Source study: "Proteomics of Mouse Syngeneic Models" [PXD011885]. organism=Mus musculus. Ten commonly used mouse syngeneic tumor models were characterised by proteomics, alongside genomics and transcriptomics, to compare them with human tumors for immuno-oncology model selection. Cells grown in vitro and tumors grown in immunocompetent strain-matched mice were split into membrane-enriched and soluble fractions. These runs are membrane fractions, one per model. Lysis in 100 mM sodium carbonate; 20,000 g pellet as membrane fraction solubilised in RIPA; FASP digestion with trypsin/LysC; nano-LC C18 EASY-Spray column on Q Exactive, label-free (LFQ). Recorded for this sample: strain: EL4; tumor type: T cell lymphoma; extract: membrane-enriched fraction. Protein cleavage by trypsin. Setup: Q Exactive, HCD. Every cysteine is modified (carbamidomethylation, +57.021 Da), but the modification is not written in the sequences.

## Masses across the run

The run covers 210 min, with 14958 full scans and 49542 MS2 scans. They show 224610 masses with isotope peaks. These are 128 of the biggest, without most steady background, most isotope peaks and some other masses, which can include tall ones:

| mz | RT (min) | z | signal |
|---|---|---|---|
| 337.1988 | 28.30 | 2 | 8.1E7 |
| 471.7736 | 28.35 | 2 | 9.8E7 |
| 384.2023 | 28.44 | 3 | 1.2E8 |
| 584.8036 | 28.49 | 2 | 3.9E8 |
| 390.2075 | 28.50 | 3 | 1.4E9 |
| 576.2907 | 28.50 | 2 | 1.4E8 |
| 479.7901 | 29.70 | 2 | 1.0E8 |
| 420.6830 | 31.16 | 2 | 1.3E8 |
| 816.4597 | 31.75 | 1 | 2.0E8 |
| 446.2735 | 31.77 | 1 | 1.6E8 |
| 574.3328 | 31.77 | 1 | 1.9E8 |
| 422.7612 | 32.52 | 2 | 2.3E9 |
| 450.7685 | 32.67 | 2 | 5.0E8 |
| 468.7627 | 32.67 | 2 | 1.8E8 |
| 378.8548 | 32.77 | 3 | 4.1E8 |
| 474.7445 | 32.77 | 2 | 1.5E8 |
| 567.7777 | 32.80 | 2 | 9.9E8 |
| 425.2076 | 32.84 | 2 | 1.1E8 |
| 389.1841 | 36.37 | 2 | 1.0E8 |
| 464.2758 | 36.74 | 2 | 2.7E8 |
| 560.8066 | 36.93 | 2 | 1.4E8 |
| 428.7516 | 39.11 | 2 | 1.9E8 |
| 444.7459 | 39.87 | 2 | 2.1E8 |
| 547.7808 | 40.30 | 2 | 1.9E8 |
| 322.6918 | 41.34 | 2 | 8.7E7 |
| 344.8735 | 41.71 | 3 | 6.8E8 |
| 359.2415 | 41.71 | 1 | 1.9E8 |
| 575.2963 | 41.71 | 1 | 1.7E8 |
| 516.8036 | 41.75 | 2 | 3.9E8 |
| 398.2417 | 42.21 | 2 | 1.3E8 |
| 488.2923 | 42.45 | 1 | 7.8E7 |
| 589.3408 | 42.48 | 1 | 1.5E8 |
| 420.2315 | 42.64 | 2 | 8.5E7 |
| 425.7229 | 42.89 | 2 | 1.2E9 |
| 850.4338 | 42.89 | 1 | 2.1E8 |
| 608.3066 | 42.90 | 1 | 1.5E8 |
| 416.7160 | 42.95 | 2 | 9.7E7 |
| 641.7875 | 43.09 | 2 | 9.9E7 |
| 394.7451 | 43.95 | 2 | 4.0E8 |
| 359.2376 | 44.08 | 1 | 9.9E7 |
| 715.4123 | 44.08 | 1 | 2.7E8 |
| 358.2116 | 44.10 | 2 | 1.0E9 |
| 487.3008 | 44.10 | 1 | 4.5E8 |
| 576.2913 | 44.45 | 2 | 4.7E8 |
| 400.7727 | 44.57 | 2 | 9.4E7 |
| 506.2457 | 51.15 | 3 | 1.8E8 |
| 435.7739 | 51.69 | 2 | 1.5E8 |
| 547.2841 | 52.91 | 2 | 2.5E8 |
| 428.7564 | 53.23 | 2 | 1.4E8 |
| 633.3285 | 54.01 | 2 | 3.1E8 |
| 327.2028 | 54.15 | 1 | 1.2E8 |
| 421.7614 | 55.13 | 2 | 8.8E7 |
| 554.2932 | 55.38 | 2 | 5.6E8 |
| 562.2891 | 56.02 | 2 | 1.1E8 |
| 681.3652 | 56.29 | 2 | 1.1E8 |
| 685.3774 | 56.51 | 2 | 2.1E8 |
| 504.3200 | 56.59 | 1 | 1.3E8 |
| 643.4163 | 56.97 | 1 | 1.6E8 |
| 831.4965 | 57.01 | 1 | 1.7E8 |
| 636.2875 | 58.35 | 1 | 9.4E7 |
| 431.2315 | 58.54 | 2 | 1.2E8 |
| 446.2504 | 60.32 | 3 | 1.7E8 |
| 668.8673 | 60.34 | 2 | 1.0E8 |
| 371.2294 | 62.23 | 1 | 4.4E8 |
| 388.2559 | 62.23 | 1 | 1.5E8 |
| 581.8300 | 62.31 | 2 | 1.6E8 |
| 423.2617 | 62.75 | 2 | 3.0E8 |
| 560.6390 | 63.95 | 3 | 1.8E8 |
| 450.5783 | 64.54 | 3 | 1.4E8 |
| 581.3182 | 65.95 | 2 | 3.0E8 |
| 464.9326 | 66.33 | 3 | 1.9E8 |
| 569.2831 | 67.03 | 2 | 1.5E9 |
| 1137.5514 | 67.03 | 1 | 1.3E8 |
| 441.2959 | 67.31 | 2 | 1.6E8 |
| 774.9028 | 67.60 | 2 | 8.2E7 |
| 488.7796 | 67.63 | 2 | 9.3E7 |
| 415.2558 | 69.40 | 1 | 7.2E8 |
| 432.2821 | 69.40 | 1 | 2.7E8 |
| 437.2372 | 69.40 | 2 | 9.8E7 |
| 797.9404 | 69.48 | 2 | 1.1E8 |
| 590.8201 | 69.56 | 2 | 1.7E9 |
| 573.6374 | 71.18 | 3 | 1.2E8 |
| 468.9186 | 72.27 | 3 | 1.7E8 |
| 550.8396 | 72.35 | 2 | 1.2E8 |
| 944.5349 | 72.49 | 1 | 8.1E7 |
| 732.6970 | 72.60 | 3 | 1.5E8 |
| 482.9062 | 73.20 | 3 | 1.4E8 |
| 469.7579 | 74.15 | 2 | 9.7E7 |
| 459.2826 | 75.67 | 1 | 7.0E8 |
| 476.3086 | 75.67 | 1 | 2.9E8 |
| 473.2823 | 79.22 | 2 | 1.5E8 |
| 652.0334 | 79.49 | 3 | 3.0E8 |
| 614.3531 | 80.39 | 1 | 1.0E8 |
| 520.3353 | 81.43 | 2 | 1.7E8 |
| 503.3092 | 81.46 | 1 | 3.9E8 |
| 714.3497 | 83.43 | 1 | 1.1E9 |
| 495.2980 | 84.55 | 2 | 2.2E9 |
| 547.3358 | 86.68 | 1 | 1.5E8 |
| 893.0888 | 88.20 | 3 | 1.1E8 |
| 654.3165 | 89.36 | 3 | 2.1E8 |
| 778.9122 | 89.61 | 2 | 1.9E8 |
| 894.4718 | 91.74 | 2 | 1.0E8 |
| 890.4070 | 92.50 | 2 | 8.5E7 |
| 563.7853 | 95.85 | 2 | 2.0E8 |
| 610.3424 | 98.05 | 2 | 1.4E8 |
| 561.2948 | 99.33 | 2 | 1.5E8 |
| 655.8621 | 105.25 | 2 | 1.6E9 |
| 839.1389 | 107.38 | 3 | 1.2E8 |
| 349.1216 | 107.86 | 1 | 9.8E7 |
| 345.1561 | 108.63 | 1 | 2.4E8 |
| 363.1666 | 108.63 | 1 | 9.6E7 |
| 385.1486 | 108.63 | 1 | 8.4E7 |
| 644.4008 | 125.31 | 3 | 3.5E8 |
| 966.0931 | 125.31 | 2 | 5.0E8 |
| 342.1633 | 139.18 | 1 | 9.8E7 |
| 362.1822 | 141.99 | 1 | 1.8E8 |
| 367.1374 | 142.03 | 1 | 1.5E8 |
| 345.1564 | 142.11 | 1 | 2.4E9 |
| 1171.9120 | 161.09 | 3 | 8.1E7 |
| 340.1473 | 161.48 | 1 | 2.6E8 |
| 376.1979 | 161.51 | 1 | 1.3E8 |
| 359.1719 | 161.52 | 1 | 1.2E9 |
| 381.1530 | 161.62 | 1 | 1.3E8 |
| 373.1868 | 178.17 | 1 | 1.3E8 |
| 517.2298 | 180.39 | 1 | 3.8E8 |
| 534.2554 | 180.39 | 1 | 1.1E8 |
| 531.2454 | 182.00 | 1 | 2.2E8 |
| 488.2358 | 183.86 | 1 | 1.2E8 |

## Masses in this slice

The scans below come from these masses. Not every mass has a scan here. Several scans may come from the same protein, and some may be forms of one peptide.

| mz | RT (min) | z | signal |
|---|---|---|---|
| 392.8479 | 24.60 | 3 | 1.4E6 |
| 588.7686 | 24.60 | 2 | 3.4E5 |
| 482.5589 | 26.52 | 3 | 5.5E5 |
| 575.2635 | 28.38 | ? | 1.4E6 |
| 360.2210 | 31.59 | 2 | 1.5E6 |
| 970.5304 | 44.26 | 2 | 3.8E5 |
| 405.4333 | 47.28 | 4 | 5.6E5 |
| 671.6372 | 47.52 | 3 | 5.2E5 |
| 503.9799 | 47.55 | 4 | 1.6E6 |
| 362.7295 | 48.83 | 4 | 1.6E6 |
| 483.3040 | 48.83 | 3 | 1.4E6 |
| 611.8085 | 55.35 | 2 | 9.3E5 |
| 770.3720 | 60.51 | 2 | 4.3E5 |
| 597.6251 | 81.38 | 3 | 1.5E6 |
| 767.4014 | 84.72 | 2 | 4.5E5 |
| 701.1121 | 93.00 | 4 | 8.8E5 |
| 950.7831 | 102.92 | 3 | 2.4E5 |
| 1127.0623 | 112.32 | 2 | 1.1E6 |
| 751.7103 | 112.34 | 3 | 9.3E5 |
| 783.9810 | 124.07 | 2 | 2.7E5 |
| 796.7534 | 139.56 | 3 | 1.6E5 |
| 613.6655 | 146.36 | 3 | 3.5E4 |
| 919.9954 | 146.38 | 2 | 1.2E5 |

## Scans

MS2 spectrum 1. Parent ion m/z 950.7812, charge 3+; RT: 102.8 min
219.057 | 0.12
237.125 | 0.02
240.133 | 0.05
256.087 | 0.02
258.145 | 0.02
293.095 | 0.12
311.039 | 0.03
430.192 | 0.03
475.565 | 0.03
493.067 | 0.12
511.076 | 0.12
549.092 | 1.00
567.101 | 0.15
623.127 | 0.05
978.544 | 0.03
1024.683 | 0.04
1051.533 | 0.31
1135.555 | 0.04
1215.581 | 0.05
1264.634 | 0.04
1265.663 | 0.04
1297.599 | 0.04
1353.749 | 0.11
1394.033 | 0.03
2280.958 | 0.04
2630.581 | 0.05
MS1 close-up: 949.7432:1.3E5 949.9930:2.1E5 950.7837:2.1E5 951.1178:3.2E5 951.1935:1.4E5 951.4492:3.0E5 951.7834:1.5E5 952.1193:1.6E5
Peptide candidates:
1) GVTYCGESAASSLTMANVPWHEEVVR (60%)
From: S-adenosyl-L-methionine-dependent tRNA 4-demethylwyosine synthase TYW1 (Tyw1, Q8BJM7), if the peptide is right
Peak identities:
1051.53 → y8
1215.58 → y22(2+)
240.13 → b3-H2O
1135.56 → y21(2+)
1264.63 → y10
258.15 → b3

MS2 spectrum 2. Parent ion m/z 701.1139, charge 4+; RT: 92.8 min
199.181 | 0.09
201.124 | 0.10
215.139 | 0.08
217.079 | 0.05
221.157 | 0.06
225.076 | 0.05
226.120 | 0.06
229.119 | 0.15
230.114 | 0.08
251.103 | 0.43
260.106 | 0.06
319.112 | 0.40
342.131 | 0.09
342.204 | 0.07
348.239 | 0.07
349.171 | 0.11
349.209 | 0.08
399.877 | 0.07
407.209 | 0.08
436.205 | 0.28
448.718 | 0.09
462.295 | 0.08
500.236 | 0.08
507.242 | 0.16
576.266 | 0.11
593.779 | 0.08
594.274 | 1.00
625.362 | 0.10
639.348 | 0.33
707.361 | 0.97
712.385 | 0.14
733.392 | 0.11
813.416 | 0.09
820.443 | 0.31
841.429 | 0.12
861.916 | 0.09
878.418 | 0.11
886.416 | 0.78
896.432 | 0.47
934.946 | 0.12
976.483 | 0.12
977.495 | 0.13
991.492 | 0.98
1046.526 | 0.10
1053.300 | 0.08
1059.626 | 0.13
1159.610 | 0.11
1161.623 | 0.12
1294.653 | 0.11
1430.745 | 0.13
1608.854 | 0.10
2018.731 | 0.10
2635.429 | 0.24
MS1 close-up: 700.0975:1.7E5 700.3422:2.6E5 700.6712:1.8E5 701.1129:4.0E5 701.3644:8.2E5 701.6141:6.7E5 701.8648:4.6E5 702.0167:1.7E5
Peptide candidates:
1) LPGHAGSINEVAFHPDEPIILSASSDK (90%)
From: U5 small nuclear ribonucleoprotein 40 kDa protein (Snrnp40, Q6PE01)
Peak identities:
594.27 → y6
991.49 → b19(2+)
707.36 → y7
886.42 → b17(2+)
820.44 → y8
436.21 → y4
507.24 → y5
229.12 → int(EV)
977.50 → b10+i
976.48 → b10
934.95 → b18(2+)
1159.61 → y11
576.27 → y6-H2O
349.17 → y3
733.39 → b8
201.12 → int(SI)
342.13 → int(PDE)

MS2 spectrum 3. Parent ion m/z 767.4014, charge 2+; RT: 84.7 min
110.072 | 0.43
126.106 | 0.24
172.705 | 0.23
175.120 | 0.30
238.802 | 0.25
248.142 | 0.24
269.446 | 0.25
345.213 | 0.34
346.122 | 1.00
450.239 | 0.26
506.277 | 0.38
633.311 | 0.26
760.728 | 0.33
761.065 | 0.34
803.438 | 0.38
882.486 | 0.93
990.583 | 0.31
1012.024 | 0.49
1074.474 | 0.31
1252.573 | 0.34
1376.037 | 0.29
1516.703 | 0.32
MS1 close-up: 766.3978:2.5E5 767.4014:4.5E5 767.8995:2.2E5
Peptide candidates: unassigned

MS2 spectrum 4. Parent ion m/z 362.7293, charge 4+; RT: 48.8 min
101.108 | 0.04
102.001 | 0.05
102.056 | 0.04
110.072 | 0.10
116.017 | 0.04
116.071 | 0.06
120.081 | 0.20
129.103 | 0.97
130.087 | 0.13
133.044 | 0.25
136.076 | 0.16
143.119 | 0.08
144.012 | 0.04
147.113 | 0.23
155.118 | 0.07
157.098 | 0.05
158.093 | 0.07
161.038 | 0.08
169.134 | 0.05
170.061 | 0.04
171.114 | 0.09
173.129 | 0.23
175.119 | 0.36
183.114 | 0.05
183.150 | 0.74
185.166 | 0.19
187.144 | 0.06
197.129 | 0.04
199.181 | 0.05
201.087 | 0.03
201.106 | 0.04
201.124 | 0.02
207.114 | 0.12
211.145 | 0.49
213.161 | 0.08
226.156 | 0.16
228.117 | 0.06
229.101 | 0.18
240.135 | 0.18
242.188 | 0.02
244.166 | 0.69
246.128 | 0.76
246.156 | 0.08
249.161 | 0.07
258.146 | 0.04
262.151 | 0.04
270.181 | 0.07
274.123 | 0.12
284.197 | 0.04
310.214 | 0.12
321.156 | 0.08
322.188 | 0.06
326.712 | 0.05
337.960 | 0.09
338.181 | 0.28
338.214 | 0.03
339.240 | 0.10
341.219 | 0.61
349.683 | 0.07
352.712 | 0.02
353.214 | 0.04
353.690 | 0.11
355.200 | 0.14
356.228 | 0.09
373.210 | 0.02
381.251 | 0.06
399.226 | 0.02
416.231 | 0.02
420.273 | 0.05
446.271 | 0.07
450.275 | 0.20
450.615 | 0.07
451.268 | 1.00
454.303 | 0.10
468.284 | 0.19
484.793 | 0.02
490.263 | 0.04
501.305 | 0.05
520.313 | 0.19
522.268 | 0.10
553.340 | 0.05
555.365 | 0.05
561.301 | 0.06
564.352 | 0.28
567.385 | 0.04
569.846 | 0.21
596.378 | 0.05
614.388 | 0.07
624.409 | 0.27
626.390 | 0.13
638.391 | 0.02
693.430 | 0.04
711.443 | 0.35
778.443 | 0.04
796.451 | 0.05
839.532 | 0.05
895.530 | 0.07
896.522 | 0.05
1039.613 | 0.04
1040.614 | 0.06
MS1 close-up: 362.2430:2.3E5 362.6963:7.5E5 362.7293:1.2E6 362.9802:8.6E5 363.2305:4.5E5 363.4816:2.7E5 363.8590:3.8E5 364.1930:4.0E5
Peptide candidates:
1) VPLVAEKPLKEPK (99%)
From: Glycine--tRNA ligase (Gars1, Q9CZD3)
Peak identities:
129.10 → y1-H2O
244.17 → y2
711.44 → y6
147.11 → y1
569.85 → y10(2+)
450.28 → y12(3+)
468.28 → int(EKPL)
520.31 → y9(2+)
226.16 → y2-H2O
355.20 → y3-H2O
626.39 → y11(2+)
130.09 → y1-NH3
310.21 → b3
339.24 → int(KPL)
356.23 → y6(2+)
337.96 → y12(4+)
614.39 → y5
381.25 → int(PLVA)
420.27 → y7(2+)
596.38 → y5-H2O
501.31 → y4
839.53 → y7
169.13 → a2
102.06 → imm. E
1039.61 → y9
197.13 → b2
693.43 → y6-H2O
101.11 → imm. K
284.20 → int(LVA)
338.21 → y12(4+)+i
484.79 → y8(2+)
373.21 → y3
638.39 → int(PLVAEK)
Further peaks fit a co-eluting peptide: VGIIPPK (2+), giving b2 157.10, b3 270.18, y3 341.22, y4 454.30, y5 567.39, y6 624.41

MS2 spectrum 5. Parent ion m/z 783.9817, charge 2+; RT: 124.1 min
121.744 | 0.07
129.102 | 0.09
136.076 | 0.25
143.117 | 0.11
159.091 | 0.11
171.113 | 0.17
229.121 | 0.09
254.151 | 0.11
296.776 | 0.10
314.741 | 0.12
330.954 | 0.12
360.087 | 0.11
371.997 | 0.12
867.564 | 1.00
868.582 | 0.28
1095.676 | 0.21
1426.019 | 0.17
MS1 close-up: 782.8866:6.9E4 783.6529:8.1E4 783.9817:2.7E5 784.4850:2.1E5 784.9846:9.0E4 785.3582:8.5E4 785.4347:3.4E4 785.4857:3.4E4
Peptide candidates:
1) AVTSLDLPVAIINLK (60%)
From: S-adenosyl-L-methionine-dependent tRNA 4-demethylwyosine synthase TYW1 (Tyw1, Q8BJM7), if the peptide is right
Peak identities:
867.56 → y8
1095.68 → y10
171.11 → b2
254.15 → b3-H2O
143.12 → a2
129.10 → y1-H2O

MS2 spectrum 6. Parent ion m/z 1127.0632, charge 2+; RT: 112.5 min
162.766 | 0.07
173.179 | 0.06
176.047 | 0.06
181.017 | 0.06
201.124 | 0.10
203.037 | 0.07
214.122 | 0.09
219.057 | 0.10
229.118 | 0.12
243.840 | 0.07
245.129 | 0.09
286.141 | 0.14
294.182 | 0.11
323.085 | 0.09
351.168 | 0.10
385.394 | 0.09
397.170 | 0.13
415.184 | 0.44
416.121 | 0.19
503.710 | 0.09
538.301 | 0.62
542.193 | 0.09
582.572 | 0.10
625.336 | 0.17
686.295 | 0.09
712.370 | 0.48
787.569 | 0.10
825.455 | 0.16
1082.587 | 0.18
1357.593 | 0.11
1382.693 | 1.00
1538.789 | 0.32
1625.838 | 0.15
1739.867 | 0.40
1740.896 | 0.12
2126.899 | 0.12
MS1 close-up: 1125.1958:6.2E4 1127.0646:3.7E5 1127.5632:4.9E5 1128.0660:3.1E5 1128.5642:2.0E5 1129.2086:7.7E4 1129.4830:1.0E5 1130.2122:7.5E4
Peptide candidates:
1) VEGEVNSGVGQDGSLLSSPFFK (99%)
From: Predicted gene, 58354 (Gm58354, A0AAQ4VMW9)
Peak identities:
1382.69 → y13
538.30 → y4
712.37 → y6
415.18 → b4
1739.87 → y17
1538.79 → y15
1082.59 → y10
625.34 → y5
825.46 → y7
1625.84 → y16
286.14 → b3
397.17 → b4-H2O
229.12 → b2
294.18 → y2
201.12 → a2
245.13 → int(PF)

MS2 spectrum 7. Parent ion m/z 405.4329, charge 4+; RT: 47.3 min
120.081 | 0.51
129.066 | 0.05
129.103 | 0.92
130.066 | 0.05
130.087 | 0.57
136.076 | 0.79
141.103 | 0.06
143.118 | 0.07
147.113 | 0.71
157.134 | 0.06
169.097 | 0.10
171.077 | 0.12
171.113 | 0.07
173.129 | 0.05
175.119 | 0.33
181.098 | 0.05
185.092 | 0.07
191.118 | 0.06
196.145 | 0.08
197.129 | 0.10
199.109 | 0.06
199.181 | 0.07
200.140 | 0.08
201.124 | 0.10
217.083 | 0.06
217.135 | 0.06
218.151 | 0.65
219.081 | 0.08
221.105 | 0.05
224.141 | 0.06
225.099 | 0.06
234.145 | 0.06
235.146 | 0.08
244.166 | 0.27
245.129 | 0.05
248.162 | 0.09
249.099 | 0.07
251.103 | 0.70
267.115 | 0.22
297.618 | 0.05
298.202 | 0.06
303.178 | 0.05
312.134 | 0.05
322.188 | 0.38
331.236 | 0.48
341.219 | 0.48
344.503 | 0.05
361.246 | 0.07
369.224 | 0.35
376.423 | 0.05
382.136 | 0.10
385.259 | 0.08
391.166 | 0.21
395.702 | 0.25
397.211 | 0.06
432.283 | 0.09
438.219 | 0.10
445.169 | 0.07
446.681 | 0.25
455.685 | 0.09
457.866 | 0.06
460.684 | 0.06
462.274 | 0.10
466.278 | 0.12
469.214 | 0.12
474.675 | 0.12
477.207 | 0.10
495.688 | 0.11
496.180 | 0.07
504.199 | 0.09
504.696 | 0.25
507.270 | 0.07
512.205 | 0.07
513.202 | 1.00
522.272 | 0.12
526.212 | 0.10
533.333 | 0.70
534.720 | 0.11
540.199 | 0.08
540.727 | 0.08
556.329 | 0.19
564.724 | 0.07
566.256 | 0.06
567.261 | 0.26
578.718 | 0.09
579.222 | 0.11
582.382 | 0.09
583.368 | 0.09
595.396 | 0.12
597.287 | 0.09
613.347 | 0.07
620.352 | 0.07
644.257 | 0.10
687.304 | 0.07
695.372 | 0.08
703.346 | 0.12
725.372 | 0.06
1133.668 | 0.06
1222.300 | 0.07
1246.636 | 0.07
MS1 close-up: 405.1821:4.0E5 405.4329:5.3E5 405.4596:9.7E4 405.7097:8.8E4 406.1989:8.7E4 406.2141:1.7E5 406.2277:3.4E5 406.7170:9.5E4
Peptide candidates:
1) DEHNEERDMMLAK as its M+1 isotope (99%)
From: DNA replication licensing factor MCM5 (Mcm5, P49718)
Peak identities:
513.20 → b8(2+)
129.10 → y1-H2O
147.11 → y1
218.15 → y2
130.09 → y1-NH3
331.24 → y3
446.68 → b7-H2O(2+)
504.70 → b8-NH3(2+)
579.22 → b9(2+)+i
462.27 → y4
201.12 → y2-NH3
382.14 → b3
578.72 → b9(2+)
455.69 → b7(2+)
504.20 → b8-H2O(2+)
200.14 → y2-H2O
496.18 → b4
217.08 → a2
376.42 → y12(4+)

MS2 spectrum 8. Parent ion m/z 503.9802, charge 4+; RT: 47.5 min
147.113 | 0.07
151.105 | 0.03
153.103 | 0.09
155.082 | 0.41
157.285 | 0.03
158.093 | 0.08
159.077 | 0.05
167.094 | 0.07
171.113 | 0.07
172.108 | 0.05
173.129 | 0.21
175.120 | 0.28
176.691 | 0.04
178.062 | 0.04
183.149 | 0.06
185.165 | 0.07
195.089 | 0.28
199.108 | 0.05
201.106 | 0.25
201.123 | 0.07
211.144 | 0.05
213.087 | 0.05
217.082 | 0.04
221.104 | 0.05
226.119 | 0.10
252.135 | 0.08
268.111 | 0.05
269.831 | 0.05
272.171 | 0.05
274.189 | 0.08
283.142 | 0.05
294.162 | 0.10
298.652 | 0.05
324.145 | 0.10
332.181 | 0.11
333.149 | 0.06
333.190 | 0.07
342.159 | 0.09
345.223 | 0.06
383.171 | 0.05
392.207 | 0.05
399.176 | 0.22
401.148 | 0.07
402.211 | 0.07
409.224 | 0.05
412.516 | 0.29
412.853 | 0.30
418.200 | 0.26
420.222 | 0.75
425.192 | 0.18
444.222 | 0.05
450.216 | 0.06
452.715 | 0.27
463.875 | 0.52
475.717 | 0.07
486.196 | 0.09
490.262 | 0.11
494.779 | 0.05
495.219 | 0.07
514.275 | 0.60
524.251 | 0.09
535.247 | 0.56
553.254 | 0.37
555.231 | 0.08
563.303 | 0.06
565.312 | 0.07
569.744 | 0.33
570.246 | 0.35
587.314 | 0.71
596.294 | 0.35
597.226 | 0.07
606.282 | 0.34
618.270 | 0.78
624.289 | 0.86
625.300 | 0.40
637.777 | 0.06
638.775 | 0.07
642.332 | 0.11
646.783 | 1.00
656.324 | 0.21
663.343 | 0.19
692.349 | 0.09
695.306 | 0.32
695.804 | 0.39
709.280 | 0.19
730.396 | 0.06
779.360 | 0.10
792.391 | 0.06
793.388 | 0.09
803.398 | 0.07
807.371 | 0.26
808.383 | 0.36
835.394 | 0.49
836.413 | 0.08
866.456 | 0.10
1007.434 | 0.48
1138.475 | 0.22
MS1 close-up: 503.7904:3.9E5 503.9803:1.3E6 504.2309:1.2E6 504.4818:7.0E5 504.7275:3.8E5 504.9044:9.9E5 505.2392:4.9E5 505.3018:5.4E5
Peptide candidates:
1) GHFGPGAPGPMGDGDKDSGTR (99%)
From: Homeobox protein Rhox5 (Rhox5, P52651)
Peak identities:
646.78 → y13(2+)
624.29 → b7
618.27 → b14(2+)
420.22 → y4
535.25 → y5
463.88 → y14(3+)
835.39 → y8
1007.43 → y10
155.08 → int(GP)
695.80 → y14(2+)+i
553.25 → b6
570.25 → y11(2+)+i
596.29 → a7
606.28 → b7-H2O
569.74 → y11(2+)
695.31 → y14(2+)
412.85 → y12(3+)+i
412.52 → y12(3+)
175.12 → y1
195.09 → b2
418.20 → y8(2+)
1138.48 → y11
399.18 → b4
663.34 → y6
332.18 → y6(2+)
324.15 → b3-H2O
226.12 → int(PGA)
342.16 → b3
158.09 → y1-NH3
252.14 → int(PGP)
401.15 → int(PMGD)
333.19 → y3
495.22 → y10-H2O(2+)
167.09 → a2
402.21 → y4-H2O
475.72 → y9(2+)
637.78 → y13-H2O(2+)
283.14 → int(GPGA)
159.08 → int(GT)

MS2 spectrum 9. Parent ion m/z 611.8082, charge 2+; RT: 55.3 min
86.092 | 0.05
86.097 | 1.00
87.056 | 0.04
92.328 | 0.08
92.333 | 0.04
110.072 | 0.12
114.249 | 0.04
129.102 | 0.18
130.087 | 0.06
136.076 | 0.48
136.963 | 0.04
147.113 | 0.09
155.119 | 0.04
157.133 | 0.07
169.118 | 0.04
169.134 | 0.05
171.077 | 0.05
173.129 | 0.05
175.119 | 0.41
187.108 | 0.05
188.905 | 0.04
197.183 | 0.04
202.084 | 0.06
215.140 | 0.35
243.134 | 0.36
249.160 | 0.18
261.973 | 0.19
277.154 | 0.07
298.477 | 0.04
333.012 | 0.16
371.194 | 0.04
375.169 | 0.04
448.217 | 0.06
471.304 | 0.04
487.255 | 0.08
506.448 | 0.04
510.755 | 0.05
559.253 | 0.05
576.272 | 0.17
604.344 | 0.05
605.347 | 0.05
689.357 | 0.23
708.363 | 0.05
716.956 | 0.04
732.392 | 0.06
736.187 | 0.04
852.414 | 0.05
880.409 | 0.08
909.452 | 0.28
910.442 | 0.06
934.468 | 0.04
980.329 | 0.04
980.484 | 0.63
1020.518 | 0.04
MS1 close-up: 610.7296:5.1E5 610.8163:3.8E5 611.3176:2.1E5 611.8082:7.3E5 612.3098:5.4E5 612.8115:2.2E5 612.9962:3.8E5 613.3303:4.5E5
Peptide candidates:
1) IEAGYIQTGDR (99%)
From: HBS1-like protein (Hbs1l, Q69ZS7)
Peak identities:
86.10 → imm. L/I
980.48 → y9
136.08 → imm. Y
175.12 → y1
243.13 → b2
215.14 → a2
909.45 → y8
689.36 → y6
249.16 → int(YI-CO)
576.27 → y5
277.15 → int(YI)
448.22 → y4
852.41 → y7
559.25 → y5-NH3
371.19 → b4

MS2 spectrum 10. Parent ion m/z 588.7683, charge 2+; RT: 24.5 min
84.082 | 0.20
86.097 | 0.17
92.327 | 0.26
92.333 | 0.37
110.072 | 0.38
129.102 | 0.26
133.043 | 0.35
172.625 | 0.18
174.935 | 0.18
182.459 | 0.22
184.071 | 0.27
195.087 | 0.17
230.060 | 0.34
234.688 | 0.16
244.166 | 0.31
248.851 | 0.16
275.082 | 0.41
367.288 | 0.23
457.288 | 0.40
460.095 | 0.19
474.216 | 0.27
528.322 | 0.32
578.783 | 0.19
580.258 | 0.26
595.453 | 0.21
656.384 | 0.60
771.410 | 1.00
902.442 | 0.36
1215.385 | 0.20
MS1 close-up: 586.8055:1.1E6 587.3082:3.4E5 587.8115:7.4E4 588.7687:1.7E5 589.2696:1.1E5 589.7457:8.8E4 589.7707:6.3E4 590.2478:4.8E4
Peptide candidates:
1) CNMDQAGRPK (99%)
From: DNA replication licensing factor MCM5 (Mcm5, P49718)
Peak identities:
771.41 → y7
656.38 → y6
275.08 → b2
457.29 → y4
133.04 → a1
528.32 → y5
244.17 → y2
129.10 → y1-H2O
580.26 → precursor-NH3(2+)
84.08 → imm. K-NH3

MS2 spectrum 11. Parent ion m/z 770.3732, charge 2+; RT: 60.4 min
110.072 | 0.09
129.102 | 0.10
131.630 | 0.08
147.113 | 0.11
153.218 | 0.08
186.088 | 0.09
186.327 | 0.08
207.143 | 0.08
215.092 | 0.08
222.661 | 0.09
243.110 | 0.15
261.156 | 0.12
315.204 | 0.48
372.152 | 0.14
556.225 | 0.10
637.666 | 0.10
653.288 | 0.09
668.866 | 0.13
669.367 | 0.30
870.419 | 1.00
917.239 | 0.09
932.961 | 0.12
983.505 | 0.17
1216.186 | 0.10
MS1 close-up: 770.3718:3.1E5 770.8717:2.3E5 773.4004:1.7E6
Peptide candidates:
1) GQNQELPEDVDPAK (90%)
From: Advillin (Avil, O88398)
Peak identities:
870.42 → y8
315.20 → y3
983.51 → y9
243.11 → int(QN)
372.15 → int(NQE)
147.11 → y1
556.23 → int(PEDVD)
129.10 → y1-H2O
186.09 → b2
653.29 → b6-NH3

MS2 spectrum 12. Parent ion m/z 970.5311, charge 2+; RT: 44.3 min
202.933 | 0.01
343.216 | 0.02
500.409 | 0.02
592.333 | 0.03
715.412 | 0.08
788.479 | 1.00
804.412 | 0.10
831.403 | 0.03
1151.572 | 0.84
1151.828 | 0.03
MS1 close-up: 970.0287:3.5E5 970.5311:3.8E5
Peptide candidates: none found

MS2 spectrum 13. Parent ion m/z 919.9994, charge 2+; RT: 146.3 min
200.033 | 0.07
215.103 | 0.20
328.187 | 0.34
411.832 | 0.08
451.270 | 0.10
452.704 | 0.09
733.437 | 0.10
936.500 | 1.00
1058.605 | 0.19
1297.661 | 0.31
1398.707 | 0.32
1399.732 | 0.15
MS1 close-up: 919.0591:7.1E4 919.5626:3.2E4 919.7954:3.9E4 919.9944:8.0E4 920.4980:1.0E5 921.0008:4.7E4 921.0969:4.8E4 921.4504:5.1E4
Peptide candidates:
1) DVLLTDFVPSMAVYIR (90%)
From: Dehydrogenase/reductase SDR family member 7B (Dhrs7b, Q99J47)
Peak identities:
936.50 → y8
328.19 → b3
1398.71 → y12
1297.66 → y11
215.10 → b2
451.27 → y3

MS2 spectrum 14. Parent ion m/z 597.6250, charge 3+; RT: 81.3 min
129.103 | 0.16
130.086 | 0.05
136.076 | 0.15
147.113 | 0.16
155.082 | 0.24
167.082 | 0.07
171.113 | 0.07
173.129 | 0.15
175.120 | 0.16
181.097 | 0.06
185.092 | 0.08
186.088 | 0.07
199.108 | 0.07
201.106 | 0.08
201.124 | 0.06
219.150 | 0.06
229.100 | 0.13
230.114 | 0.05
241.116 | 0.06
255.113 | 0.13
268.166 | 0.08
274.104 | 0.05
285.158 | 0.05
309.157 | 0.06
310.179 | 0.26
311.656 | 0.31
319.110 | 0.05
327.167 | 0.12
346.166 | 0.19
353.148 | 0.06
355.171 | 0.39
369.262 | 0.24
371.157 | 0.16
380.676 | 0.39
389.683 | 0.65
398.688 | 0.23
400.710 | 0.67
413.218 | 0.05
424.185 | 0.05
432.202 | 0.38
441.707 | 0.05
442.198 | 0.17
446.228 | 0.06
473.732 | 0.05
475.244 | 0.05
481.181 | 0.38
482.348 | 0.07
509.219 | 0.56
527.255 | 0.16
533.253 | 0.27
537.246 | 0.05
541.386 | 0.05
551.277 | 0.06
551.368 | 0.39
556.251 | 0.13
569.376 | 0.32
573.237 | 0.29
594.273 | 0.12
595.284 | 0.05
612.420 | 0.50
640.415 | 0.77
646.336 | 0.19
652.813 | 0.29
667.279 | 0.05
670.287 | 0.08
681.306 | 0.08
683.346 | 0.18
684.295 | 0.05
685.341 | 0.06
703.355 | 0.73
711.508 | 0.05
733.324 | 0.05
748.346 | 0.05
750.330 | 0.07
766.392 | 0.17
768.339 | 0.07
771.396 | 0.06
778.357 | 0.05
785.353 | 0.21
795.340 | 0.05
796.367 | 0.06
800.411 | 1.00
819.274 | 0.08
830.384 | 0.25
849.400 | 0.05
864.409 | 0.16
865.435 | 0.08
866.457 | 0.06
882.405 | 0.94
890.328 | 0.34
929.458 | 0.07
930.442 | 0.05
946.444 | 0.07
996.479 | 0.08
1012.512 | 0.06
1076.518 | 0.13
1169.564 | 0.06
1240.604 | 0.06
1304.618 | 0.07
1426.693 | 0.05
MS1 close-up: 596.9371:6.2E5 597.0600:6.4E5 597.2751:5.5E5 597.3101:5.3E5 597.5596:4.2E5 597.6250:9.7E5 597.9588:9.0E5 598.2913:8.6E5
Peptide candidates:
1) M(ox)LE(-h2o)HLSSLPTQMDYK (85%)
From: Signal peptidase complex subunit 1 (Spcs1, Q9D958)
Peak identities:
882.41 → y7
389.68 → b7-H2O(2+)
509.22 → b4
355.17 → b6(2+)
311.66 → b5(2+)
573.24 → int(PTQMD)
533.25 → y9-NH3(2+)
310.18 → y2
398.69 → b7(2+)
785.35 → y6
346.17 → b6-H2O(2+)
129.10 → y1-H2O
147.11 → y1
136.08 → imm. Y
255.11 → b4(2+)
556.25 → y4
327.17 → int(PTQ)
446.23 → b8-H2O(2+)
309.16 → int(PTQ-H2O)
1169.56 → y10
796.37 → b7
778.36 → b7-H2O
684.30 → y5
667.28 → y5-NH3
441.71 → y7(2+)
130.09 → y1-NH3

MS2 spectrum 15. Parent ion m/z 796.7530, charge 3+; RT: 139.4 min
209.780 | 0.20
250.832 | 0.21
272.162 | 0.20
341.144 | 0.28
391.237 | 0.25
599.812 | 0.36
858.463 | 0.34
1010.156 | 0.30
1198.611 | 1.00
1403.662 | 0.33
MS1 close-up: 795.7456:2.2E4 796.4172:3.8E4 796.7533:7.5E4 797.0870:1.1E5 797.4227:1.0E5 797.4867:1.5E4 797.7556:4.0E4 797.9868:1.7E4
Peptide candidates:
1) SLAVEYVDSLLPENPLQEPFK (60%)
From: Methylsterol monooxygenase 1 (Msmo1, Q9CRA4), if the peptide is right
Peak identities:
1198.61 → y10
599.81 → y10(2+)
858.46 → y7
391.24 → y3
272.16 → b3

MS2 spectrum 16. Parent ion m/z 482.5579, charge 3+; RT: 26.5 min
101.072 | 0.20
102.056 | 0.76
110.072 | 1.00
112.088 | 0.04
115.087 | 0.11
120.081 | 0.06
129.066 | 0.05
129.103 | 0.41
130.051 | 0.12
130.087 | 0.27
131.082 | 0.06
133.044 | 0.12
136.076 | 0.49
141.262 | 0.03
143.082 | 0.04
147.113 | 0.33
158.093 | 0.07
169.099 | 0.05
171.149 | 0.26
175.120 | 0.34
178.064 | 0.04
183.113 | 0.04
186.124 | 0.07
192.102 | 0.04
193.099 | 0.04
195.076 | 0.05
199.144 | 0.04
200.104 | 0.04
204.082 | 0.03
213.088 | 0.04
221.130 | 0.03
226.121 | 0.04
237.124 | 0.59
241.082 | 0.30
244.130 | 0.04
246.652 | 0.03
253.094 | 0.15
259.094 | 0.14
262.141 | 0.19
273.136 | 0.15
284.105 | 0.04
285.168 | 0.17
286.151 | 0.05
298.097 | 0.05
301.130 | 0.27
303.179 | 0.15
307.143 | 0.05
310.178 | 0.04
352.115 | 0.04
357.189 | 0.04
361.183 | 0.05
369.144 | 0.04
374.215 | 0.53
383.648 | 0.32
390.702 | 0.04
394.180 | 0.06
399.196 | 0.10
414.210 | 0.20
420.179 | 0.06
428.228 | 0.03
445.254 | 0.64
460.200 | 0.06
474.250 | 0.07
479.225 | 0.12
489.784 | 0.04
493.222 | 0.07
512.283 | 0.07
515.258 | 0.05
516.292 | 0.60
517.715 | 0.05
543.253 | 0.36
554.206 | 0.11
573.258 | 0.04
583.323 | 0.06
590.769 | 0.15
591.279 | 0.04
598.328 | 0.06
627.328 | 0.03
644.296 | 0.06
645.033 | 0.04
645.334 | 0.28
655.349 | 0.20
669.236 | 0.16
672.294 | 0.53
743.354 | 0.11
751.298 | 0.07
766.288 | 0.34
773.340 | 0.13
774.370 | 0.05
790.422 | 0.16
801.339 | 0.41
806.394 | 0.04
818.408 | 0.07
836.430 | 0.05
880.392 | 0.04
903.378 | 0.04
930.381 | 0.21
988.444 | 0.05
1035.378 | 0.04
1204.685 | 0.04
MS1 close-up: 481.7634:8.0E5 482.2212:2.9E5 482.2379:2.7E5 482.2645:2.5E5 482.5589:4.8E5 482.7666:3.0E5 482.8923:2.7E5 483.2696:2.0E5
Peptide candidates:
1) RQEEEEEAAAQR (90%)
From: 28S rRNA (uridine-N(3))-methyltransferase (Spout1, Q3UHX9)
Peak identities:
102.06 → imm. E
445.25 → y4
516.29 → y5
672.29 → b5
374.22 → y3
801.34 → b6
543.25 → b4
175.12 → y1
645.33 → y6
930.38 → b7
414.21 → b3
101.07 → imm. Q
285.17 → b2
303.18 → y2
773.34 → a6
158.09 → y1-NH3
774.37 → y7
515.26 → a4
286.15 → y2-NH3
112.09 → imm. R-NH3
357.19 → y3-NH3
428.23 → y4-NH3
627.33 → y6-H2O

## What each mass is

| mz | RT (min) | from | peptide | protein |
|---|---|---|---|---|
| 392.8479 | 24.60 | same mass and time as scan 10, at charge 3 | CNMDQAGRPK | Mcm5 |
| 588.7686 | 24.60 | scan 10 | CNMDQAGRPK | Mcm5 |
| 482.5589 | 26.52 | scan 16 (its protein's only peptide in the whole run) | RQEEEEEAAAQR | Spout1 (rests on one peptide) |
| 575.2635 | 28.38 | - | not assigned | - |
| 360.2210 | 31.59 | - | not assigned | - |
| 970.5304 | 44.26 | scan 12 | not assigned | - |
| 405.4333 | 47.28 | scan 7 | DEHNEERDMMLAK as its M+1 isotope | Mcm5 |
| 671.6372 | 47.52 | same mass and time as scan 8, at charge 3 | GHFGPGAPGPMGDGDKDSGTR | Rhox5 |
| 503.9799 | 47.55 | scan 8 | GHFGPGAPGPMGDGDKDSGTR | Rhox5 |
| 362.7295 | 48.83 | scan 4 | VPLVAEKPLKEPK | Gars1 |
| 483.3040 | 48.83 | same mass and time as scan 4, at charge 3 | VPLVAEKPLKEPK | Gars1 |
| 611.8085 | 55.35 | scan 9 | IEAGYIQTGDR | Hbs1l |
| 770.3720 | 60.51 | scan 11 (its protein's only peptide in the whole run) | GQNQELPEDVDPAK | Avil (rests on one peptide) |
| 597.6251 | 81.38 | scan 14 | M(ox)LE(-h2o)HLSSLPTQMDYK | Spcs1 |
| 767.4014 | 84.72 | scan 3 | not assigned | - |
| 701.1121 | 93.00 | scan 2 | LPGHAGSINEVAFHPDEPIILSASSDK | Snrnp40 |
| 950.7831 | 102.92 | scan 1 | GVTYCGESAASSLTMANVPWHEEVVR (uncertain) | Tyw1, if the peptide is right |
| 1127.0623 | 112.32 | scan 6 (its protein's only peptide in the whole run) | VEGEVNSGVGQDGSLLSSPFFK | Predicted gene, 58354 (A0AAQ4VMW9) (rests on one peptide) |
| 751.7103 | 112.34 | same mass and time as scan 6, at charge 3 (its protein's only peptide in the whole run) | VEGEVNSGVGQDGSLLSSPFFK | Predicted gene, 58354 (A0AAQ4VMW9) (rests on one peptide) |
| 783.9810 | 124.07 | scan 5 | AVTSLDLPVAIINLK (uncertain) | Tyw1, if the peptide is right |
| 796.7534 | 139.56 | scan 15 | SLAVEYVDSLLPENPLQEPFK (uncertain) | Msmo1, if the peptide is right |
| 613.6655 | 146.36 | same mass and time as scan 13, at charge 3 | DVLLTDFVPSMAVYIR | Dhrs7b |
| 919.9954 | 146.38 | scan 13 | DVLLTDFVPSMAVYIR | Dhrs7b |

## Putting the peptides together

- Scans 7 and 10: 2 peptides of DNA replication licensing factor MCM5 (Mcm5, P49718). These scans cover residues 197-206 and 522-534 of its 734 residues.